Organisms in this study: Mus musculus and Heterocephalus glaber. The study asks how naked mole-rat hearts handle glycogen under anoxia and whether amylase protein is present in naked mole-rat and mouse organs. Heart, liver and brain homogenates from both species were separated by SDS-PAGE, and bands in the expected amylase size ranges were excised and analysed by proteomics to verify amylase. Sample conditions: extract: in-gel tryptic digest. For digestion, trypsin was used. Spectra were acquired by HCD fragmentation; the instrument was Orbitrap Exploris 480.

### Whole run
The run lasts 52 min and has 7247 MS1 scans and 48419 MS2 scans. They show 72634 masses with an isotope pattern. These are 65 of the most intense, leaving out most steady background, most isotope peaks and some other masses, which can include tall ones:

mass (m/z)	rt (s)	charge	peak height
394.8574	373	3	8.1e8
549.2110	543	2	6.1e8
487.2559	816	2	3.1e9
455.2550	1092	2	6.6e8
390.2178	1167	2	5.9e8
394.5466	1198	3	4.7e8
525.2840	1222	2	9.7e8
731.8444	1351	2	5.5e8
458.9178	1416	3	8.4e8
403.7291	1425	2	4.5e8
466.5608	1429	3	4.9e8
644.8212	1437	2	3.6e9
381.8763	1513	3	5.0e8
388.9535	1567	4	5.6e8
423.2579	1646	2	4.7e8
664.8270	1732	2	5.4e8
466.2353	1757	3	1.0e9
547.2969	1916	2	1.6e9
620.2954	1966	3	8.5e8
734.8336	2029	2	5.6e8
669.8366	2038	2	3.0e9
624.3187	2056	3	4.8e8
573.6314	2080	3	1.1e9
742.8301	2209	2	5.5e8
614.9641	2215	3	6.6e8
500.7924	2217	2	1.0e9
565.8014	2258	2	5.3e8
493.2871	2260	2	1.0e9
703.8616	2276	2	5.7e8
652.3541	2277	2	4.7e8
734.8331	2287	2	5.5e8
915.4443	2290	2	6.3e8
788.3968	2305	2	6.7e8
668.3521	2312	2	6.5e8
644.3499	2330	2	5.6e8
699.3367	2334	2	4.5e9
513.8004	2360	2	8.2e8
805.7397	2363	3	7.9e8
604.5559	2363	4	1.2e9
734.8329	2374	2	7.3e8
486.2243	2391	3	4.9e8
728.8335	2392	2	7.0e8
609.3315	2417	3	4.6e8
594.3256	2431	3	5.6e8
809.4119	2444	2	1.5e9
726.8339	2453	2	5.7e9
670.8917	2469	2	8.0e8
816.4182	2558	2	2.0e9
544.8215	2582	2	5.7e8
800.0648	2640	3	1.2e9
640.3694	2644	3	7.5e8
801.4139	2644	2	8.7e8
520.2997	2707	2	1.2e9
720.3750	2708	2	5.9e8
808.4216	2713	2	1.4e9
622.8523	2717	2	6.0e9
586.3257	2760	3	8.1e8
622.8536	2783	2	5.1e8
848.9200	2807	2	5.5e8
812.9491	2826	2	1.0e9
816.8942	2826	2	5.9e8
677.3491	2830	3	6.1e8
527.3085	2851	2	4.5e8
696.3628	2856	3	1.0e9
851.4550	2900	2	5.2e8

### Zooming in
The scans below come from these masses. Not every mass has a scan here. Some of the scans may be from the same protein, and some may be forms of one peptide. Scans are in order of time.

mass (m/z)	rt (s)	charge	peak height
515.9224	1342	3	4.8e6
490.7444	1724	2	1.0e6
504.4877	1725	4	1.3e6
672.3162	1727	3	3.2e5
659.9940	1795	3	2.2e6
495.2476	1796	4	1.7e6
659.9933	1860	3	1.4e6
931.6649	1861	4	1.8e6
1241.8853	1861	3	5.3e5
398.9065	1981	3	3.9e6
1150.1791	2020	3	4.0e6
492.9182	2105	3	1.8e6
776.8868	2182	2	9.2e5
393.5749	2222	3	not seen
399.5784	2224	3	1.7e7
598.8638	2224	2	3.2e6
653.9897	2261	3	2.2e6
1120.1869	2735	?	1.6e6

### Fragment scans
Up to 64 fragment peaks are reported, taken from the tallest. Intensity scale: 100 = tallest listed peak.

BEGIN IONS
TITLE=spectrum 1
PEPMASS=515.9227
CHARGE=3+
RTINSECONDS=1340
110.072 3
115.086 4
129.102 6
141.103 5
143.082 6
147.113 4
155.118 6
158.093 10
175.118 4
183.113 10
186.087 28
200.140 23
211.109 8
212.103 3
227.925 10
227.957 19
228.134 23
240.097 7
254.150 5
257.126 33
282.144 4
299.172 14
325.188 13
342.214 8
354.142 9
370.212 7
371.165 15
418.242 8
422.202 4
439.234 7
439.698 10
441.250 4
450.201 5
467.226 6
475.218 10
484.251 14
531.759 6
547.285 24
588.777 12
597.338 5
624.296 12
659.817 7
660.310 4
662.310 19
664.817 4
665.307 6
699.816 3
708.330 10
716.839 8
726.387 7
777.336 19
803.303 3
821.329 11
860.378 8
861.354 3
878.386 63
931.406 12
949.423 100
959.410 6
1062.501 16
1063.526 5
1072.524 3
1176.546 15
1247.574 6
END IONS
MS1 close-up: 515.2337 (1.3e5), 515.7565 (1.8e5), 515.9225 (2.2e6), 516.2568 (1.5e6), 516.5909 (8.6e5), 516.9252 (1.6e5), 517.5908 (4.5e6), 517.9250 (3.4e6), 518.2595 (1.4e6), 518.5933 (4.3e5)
Proposed peptides:
#1 INAANIATDDERDK (99%)
Protein: Sodium/potassium-transporting ATPase subunit beta-2 (Atp1b2, P14231, Mus musculus)
Fragment ions: 115.086 internal AA-CO, 129.102 y1-H2O, 143.082 internal AA, 147.113 y1, 158.093 internal NA-CO, 186.087 internal NA, 200.140 a2, 211.109 b2-NH3, 228.134 b2, 257.126 internal NAA, 282.144 b3-NH3, 299.172 b3, 342.214 a4, 370.212 b4, 371.165 internal NAAN, 418.242 y3, 439.698 y7++, 467.226 b5-NH3, 475.218 y8++, 484.251 b5, 531.759 y9++, 547.285 y4, 588.777 y10++, 597.338 b6, 624.296 y11++, 659.817 y12++, 662.310 y5, 708.330 y13-NH3++, 716.839 y13++, 777.336 y6, 860.378 y7-H2O, 861.354 y7-NH3, 878.386 y7, 931.406 y8-H2O, 949.423 y8, 1062.501 y9, 1176.546 y10, 1247.574 y11

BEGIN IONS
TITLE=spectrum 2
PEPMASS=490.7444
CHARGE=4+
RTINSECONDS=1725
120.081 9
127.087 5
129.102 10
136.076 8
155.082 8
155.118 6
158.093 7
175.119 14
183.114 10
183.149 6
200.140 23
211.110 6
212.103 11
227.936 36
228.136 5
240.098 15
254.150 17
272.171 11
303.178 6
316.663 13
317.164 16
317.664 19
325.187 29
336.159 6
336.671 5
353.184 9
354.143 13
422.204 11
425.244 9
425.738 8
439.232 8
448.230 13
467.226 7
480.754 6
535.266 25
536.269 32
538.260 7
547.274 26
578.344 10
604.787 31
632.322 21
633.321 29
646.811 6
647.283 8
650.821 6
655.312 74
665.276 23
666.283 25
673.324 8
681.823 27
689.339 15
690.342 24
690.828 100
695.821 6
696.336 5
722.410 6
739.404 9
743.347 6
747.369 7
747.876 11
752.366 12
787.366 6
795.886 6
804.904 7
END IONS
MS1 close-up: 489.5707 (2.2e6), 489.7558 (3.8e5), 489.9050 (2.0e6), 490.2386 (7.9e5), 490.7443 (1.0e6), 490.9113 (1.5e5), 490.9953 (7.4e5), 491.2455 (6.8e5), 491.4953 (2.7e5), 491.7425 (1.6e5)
Proposed peptides:
#1 INAAN(-nh3)IATDDERDKFAGR (65%)
#2 IN(-nh3)AANIATDDERDKFAGR (10%)
#3 something else (25%)
These differ only in where the modification sits.
Protein: Sodium/potassium-transporting ATPase subunit beta-2 (Atp1b2, P14231, Mus musculus), if the peptide is right
Fragment ions (best match): 120.081 imm(F), 158.093 y1-NH3, 175.119 y1, 200.140 a2, 211.110 b2-NH3, 228.136 b2, 240.098 internal AAN(-nh3), 303.178 y3, 353.184 b4-NH3, 354.143 internal NAAN(-nh3), 425.244 y7++, 439.232 a5, 467.226 b5, 480.754 y8-H2O++, 538.260 y9-H2O++, 547.274 y9++, 578.344 y5, 604.787 y10++, 655.312 y11++, 681.823 y12-H2O++, 690.828 y12++, 747.369 y13++, 747.876 y13++ M+1, 787.366 y14-NH3++, 795.886 y14++

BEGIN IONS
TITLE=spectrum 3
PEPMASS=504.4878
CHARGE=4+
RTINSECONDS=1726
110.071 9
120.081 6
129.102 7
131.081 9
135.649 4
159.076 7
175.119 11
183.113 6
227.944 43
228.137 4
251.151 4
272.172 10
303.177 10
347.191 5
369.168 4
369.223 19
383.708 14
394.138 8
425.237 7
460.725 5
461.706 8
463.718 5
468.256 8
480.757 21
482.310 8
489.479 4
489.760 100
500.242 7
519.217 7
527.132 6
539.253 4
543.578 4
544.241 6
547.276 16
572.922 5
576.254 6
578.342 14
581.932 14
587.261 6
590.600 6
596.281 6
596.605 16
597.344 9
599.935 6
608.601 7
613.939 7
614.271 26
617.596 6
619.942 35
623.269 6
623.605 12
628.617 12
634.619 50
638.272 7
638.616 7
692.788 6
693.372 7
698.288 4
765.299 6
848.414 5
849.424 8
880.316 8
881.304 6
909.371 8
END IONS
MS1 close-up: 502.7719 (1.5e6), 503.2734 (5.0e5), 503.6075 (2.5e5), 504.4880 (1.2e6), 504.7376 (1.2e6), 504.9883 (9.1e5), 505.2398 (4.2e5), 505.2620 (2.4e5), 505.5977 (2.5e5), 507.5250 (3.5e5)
Proposed peptides:
#1 INAANIATDDERDKFAGR + a calcium ion in place of two protons (+37.947 Da) (site open) (90%)
Protein: Sodium/potassium-transporting ATPase subunit beta-2 (Atp1b2, P14231, Mus musculus)
Fragment ions: 120.081 imm(F), 175.119 y1, 228.137 b2, 303.177 y3, 347.191 y6++, 425.237 y7++, 480.757 y8-H2O++, 489.760 y8++, 547.276 y9++, 572.922 y15+++, 578.342 y5, 596.605 y16+++, 597.344 b6, 614.271 b17+++, 634.619 y17+++, 693.372 y6

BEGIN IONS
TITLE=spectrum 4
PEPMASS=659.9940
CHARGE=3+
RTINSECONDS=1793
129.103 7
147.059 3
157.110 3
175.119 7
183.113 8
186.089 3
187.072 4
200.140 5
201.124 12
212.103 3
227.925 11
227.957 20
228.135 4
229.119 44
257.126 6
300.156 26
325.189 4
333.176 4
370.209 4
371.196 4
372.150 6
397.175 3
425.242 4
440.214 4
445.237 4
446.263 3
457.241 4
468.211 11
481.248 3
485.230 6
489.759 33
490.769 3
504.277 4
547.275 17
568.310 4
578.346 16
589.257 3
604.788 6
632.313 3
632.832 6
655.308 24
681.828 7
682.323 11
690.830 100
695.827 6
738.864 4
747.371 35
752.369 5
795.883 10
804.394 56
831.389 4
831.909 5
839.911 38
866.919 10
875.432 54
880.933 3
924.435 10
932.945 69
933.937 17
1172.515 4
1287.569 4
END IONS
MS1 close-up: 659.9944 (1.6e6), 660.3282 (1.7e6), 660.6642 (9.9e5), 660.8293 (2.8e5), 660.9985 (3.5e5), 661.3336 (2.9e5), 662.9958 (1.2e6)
Relative to scan 3, the neutral mass is about 36.96 Da lighter. Shared peaks include that scan's y1, y5, y7++, y8++ and y9++.
Proposed peptides:
#1 IN(deam)AANIATDDERDKFAGR (99%)
Protein: Sodium/potassium-transporting ATPase subunit beta-2 (Atp1b2, P14231, Mus musculus)
Fragment ions: 157.110 y1-H2O, 175.119 y1, 186.089 internal AN, 187.072 internal N(deam)A, 200.140 internal NI-CO, 201.124 a2, 228.135 internal NI, 229.119 b2, 257.126 internal AAN, 300.156 b3, 370.209 internal AANI, 371.196 b4, 372.150 internal N(deam)AAN, 425.242 y7++, 468.211 b5-NH3, 481.248 y8-NH3++, 489.759 y8++, 547.275 y9++, 578.346 y5, 604.788 y10++, 655.308 y11++, 681.828 y12-H2O++, 682.323 y12-NH3++, 690.830 y12++, 738.864 y13-NH3++, 747.371 y13++, 795.883 y14-NH3++, 804.394 y14++, 839.911 y15++, 866.919 y16-NH3++, 875.432 y16++, 924.435 y17-NH3++, 932.945 y17++

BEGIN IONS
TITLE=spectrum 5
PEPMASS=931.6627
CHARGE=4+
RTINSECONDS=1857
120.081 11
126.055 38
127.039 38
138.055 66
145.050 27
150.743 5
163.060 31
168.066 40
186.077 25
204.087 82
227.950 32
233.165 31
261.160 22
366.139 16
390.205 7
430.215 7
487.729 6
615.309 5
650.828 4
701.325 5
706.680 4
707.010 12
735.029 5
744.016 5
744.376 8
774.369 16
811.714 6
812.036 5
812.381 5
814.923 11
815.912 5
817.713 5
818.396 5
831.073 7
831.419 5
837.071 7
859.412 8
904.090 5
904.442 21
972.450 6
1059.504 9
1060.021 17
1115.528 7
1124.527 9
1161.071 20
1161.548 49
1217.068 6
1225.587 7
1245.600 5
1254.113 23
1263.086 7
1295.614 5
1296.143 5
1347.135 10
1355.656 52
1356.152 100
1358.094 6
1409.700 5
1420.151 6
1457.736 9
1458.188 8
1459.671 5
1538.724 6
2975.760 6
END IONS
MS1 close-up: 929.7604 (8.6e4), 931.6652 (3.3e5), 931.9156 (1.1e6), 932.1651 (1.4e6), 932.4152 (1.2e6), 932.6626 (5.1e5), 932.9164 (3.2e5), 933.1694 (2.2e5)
Proposed peptides:
#1 FLEPYN(HexNAc2Hex5)DSIQAQKNDVC(cam)RPGR (90%)
Protein: Sodium/potassium-transporting ATPase subunit beta-2 (Atp1b2, P14231, Mus musculus)
Fragment ions: 120.081 imm(F), 138.055 HexNAc fragment, 168.066 HexNAc-2H2O, 186.077 HexNAc-H2O, 204.087 HexNAc, 233.165 a2, 261.160 b2, 366.139 HexHexNAc, 390.205 b3, 430.215 y7++, 615.309 y10++, 650.828 y11++, 706.680 y18+++, 814.923 y14++, 815.912 b14-H2O++, 859.412 y7, 904.090 Y1+++, 1059.504 y18++, 1115.528 y19-NH3++, 1254.113 Y0++, 1355.656 Y1++, 1356.152 Y1++ M+1

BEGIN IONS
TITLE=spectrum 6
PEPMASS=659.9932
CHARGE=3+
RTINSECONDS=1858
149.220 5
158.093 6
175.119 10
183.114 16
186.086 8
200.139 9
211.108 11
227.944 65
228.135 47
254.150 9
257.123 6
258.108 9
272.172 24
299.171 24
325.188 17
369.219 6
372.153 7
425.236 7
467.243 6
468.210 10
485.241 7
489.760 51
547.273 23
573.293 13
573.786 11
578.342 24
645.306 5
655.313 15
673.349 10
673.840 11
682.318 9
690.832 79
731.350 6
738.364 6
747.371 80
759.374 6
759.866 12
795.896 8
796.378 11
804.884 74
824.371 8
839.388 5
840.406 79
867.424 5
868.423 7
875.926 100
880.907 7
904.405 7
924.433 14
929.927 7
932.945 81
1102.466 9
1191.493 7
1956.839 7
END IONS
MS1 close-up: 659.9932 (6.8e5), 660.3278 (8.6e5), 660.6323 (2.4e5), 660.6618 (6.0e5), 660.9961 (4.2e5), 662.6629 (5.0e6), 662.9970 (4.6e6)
The same precursor as scan 4. A modification may sit on another residue here, which would move the fragments between the two sites. Recurring here: scan 4's y5, y7++, y8++, y9++, y11++, y12++, y13++ and y17++.
Proposed peptides:
#1 INAAN(deam)IATDDERDKFAGR (99%)
Protein: Sodium/potassium-transporting ATPase subunit beta-2 (Atp1b2, P14231, Mus musculus)
Fragment ions: 158.093 y1-NH3, 175.119 y1, 186.086 internal NA, 200.139 a2, 211.108 b2-NH3, 228.135 b2, 257.123 internal NAA, 258.108 internal AAN(deam), 299.171 b3, 372.153 internal NAAN(deam), 425.236 y7++, 468.210 b5-NH3, 485.241 b5, 489.760 y8++, 547.273 y9++, 578.342 y5, 655.313 y11++, 682.318 y12-NH3++, 690.832 y12++, 738.364 y13-H2O++, 747.371 y13++, 796.378 y14-NH3++, 804.884 y14++, 840.406 y15++, 867.424 b9-H2O, 875.926 y16++, 924.433 y17-NH3++, 932.945 y17++

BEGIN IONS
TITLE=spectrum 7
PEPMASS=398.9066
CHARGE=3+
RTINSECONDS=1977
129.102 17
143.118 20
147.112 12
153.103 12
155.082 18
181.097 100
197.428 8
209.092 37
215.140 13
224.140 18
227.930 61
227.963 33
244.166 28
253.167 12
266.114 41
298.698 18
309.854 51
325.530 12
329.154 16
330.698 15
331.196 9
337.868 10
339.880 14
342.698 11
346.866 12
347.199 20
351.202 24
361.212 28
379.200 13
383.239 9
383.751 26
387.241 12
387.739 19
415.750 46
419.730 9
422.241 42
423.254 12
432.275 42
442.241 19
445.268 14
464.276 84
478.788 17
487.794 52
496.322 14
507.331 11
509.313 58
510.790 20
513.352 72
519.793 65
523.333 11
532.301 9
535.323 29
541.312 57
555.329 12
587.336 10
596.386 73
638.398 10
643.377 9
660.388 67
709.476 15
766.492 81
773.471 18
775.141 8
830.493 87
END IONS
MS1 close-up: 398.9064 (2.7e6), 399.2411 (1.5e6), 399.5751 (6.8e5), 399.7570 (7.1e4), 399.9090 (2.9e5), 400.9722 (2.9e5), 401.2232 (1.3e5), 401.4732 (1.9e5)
Proposed peptides:
#1 LAT(-h2o)PGLM(ox)IRPK (90%)
Protein: Sodium/potassium-transporting ATPase subunit beta-2 (Atp1b2, P14231, Mus musculus)
Fragment ions: 129.102 y1-H2O, 147.112 y1, 244.166 y2, 298.698 y5-CH4SO++, 309.854 y8+++, 330.698 y5++, 351.202 internal T(-h2o)PGL, 361.212 y10+++, 383.239 y3-NH3, 383.751 y7-CH4SO++, 387.241 y6++, 415.750 y7++, 422.241 b5, 432.275 y8-CH4SO++, 464.276 y8++, 496.322 y4-NH3, 507.331 a6, 509.313 y10-CH4SO++, 513.352 y4, 535.323 b6, 541.312 y10++, 596.386 y5-CH4SO, 660.388 y5, 709.476 y6-CH4SO, 766.492 y7-CH4SO, 773.471 y6, 830.493 y7

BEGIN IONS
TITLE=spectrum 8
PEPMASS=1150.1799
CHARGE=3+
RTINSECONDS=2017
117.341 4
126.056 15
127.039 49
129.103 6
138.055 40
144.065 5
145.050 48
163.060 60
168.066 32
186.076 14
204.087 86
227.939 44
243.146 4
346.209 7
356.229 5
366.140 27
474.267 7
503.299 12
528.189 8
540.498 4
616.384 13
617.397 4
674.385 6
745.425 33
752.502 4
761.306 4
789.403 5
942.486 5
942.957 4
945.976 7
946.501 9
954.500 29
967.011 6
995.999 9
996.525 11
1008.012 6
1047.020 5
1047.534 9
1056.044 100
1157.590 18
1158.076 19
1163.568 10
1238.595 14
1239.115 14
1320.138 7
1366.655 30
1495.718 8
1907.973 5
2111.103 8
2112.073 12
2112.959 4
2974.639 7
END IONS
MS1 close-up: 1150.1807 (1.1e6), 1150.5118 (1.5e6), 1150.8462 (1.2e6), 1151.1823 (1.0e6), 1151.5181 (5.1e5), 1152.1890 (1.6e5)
Proposed peptides:
#1 LNKFLEPYN(HexNAc2Hex7)DSIQAQK (90%)
Protein: Sodium/potassium-transporting ATPase subunit beta-2 (Atp1b2, P14231, Mus musculus)
Fragment ions: 129.103 y1-H2O, 138.055 HexNAc fragment, 144.065 HexNAc fragment, 168.066 HexNAc-2H2O, 186.076 HexNAc-H2O, 204.087 HexNAc, 243.146 b4-H2O++, 346.209 y3, 356.229 b3, 366.140 HexHexNAc, 474.267 y4, 503.299 b4, 528.189 Hex2HexNAc, 616.384 b5, 674.385 y6, 745.425 b6, 789.403 y7, 954.500 Y0++, 1056.044 Y1++, 1163.568 y10, 1238.595 Y3++, 1907.973 Y0

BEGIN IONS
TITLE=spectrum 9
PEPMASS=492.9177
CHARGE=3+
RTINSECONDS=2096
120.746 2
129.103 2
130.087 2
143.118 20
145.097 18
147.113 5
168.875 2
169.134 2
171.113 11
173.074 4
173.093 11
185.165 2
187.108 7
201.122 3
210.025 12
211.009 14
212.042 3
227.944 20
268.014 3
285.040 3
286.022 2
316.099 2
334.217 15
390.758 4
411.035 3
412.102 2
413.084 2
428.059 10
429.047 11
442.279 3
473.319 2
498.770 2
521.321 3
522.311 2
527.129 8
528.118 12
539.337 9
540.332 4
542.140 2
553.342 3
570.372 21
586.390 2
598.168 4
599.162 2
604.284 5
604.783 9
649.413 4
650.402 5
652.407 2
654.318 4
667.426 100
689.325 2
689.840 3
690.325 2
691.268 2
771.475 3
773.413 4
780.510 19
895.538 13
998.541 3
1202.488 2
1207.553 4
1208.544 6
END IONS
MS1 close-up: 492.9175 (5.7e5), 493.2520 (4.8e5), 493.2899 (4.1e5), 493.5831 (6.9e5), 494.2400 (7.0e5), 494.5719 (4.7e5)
Proposed peptides: unidentified

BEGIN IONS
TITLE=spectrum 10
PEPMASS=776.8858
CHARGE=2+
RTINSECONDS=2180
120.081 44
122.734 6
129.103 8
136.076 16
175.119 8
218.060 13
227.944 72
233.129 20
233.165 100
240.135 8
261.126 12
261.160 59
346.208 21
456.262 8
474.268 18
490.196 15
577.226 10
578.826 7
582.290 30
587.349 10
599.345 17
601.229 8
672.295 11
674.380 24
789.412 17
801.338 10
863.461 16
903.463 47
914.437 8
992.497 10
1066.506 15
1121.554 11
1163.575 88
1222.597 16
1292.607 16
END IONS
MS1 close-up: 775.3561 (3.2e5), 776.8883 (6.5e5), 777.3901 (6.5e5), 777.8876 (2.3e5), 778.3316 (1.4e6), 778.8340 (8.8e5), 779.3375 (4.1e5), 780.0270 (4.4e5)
Proposed peptides:
#1 FLEPYNDSIQAQK (99%)
Protein: Sodium/potassium-transporting ATPase subunit beta-2 (Atp1b2, P14231, Mus musculus)
Fragment ions: 120.081 imm(F), 129.103 y1-H2O, 136.076 imm(Y), 233.165 a2, 261.160 b2, 346.208 y3, 474.268 y4, 490.196 internal PYND, 577.226 internal PYNDS, 582.290 y10++, 587.349 y5, 674.380 y6, 789.412 y7, 903.463 y8, 1066.506 y9, 1163.575 y10, 1292.607 y11

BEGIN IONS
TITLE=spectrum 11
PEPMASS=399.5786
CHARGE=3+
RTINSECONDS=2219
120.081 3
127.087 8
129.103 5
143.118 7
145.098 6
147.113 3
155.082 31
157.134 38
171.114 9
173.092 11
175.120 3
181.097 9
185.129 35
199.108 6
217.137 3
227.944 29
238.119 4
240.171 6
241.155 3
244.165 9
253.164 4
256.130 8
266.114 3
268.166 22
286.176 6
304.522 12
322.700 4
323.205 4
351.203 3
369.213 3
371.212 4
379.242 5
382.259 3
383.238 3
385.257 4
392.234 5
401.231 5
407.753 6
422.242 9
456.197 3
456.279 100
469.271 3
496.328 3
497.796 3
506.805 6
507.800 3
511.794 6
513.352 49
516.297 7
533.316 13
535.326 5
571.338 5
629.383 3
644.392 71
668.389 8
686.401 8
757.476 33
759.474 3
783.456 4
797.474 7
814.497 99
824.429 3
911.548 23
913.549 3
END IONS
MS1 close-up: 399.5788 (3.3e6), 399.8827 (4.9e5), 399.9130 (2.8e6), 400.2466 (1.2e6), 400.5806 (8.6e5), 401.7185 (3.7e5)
Against scan 7, this peptide measures about 2.02 Da heavier. Shared peaks include scan 7's y1, y2 and y4.
Proposed peptides:
#1 LATPGLMIRPK (99%)
Protein: Sodium/potassium-transporting ATPase subunit beta-2 (Atp1b2, P14231, Mus musculus)
Fragment ions: 127.087 internal PG-CO, 129.103 y1-H2O, 143.118 internal GL-CO, 145.098 internal AT-CO, 147.113 y1, 155.082 internal PG, 157.134 a2, 171.114 internal GL, 173.092 internal AT, 181.097 internal TP-H2O, 185.129 b2, 199.108 internal TP, 238.119 internal TPG-H2O, 244.165 y2, 256.130 internal TPG, 268.166 b3-H2O, 286.176 b3, 304.522 y8+++, 322.700 y5++, 369.213 internal TPGL, 379.242 y6++, 382.259 y3-H2O, 383.238 y3-NH3, 401.231 internal MIR, 407.753 y7++, 422.242 b5-H2O, 456.279 y8++, 496.328 y4-NH3, 497.796 y9-H2O++, 506.805 y9++, 513.352 y4, 533.316 y10-H2O++, 535.326 b6-H2O, 644.392 y5, 668.389 internal PGLMIR, 757.476 y6, 814.497 y7, 911.548 y8

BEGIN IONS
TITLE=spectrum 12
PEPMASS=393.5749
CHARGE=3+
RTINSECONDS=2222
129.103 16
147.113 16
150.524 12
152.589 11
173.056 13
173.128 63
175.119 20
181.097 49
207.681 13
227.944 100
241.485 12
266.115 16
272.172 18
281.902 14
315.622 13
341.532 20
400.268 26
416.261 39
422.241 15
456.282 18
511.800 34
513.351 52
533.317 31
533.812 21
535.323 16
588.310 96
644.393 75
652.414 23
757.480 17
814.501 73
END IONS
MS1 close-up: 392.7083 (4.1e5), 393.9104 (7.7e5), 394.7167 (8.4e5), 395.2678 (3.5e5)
Against scan 7, this peptide measures about 16.00 Da lighter. Shared peaks include scan 7's b5, b6, y1 and y4. Moved by the same mass, divided by the ion's charge: that scan's y5 to 644.393, y6 to 757.480, y7 to 814.501, y8++ to 456.282, y10++ to 533.317.
Proposed peptides:
#1 LAT(-h2o)PGLMIRPK (85%)
#2 something else (15%)
Protein: Sodium/potassium-transporting ATPase subunit beta-2 (Atp1b2, P14231, Mus musculus)
Fragment ions: 129.103 y1-H2O, 147.113 y1, 400.268 y3, 422.241 b5, 456.282 y8++, 513.351 y4, 533.317 y10++, 535.323 b6, 644.393 y5, 757.480 y6, 814.501 y7

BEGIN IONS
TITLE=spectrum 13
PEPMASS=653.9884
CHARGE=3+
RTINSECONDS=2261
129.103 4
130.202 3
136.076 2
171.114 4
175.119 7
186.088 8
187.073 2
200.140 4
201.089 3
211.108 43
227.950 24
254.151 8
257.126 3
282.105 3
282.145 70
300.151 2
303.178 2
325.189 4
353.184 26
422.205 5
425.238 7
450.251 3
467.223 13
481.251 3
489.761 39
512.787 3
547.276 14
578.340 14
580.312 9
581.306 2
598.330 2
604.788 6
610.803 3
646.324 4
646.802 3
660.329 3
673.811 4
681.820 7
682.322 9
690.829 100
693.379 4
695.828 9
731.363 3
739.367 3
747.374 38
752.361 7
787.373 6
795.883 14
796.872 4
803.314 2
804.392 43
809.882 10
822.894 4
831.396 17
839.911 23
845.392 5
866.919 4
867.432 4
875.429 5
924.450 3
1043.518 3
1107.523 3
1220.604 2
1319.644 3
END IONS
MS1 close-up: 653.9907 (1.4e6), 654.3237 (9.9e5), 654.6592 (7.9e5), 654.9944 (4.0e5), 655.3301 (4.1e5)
Against scan 6, the neutral mass is about 18.01 Da lighter. Shared peaks include that scan's y1, y5, y7++, y8++, y9++, y12++ and y13++. Moved by the same mass: scan 6's b5 to 467.223.
Proposed peptides:
#1 IN(-nh3)AANIATDDERDKFAGR (75%)
#2 something else (25%)
Protein: Sodium/potassium-transporting ATPase subunit beta-2 (Atp1b2, P14231, Mus musculus), if the peptide is right
Fragment ions: 175.119 y1, 186.088 internal AN, 211.108 b2, 254.151 a3, 257.126 internal AAN, 282.145 b3, 303.178 y3, 325.189 a4, 353.184 b4, 425.238 y7++, 450.251 y4, 467.223 b5, 481.251 y8-NH3++, 489.761 y8++, 547.276 y9++, 578.340 y5, 580.312 b6, 604.788 y10++, 646.802 y11-NH3++, 681.820 y12-H2O++, 682.322 y12-NH3++, 690.829 y12++, 693.379 y6, 747.374 y13++, 795.883 y14-NH3++, 804.392 y14++, 831.396 y15-NH3++, 839.911 y15++, 866.919 y16-NH3++, 867.432 b9, 875.429 y16++

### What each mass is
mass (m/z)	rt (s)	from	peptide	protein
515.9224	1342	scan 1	INAANIATDDERDK	Atp1b2
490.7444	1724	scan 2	INAAN(-nh3)IATDDERDKFAGR (uncertain)	Atp1b2, if the peptide is right
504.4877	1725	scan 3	INAANIATDDERDKFAGR and a calcium ion in place of two protons (+37.947 Da), position not fixed by the fragments	Atp1b2
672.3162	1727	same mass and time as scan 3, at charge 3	INAANIATDDERDKFAGR plus a calcium ion in place of two protons (+37.947 Da), site not determined	Atp1b2
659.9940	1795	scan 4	IN(deam)AANIATDDERDKFAGR	Atp1b2
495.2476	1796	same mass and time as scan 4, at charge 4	IN(deam)AANIATDDERDKFAGR	Atp1b2
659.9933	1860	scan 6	INAAN(deam)IATDDERDKFAGR	Atp1b2
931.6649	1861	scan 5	FLEPYN(HexNAc2Hex5)DSIQAQKNDVC(cam)RPGR	Atp1b2
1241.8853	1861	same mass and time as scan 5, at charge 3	FLEPYN(HexNAc2Hex5)DSIQAQKNDVC(cam)RPGR	Atp1b2
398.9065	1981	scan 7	LAT(-h2o)PGLM(ox)IRPK	Atp1b2
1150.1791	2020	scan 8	LNKFLEPYN(HexNAc2Hex7)DSIQAQK	Atp1b2
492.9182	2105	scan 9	no label	-
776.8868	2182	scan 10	FLEPYNDSIQAQK	Atp1b2
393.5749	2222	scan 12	LAT(-h2o)PGLMIRPK	Atp1b2
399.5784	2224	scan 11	LATPGLMIRPK	Atp1b2
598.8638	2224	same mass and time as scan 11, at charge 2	LATPGLMIRPK	Atp1b2
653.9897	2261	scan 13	IN(-nh3)AANIATDDERDKFAGR (uncertain)	Atp1b2, if the peptide is right
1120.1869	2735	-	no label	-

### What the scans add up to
- Scans 1, 3, 4, 5, 6, 7, 8, 10, 11 and 12: 6 peptides of Sodium/potassium-transporting ATPase subunit beta-2 (Atp1b2, P14231, Mus musculus). These scans cover residues 77-87, 110-133 and 263-280 of its 290 residues. Scans 2 and 13 may belong here too.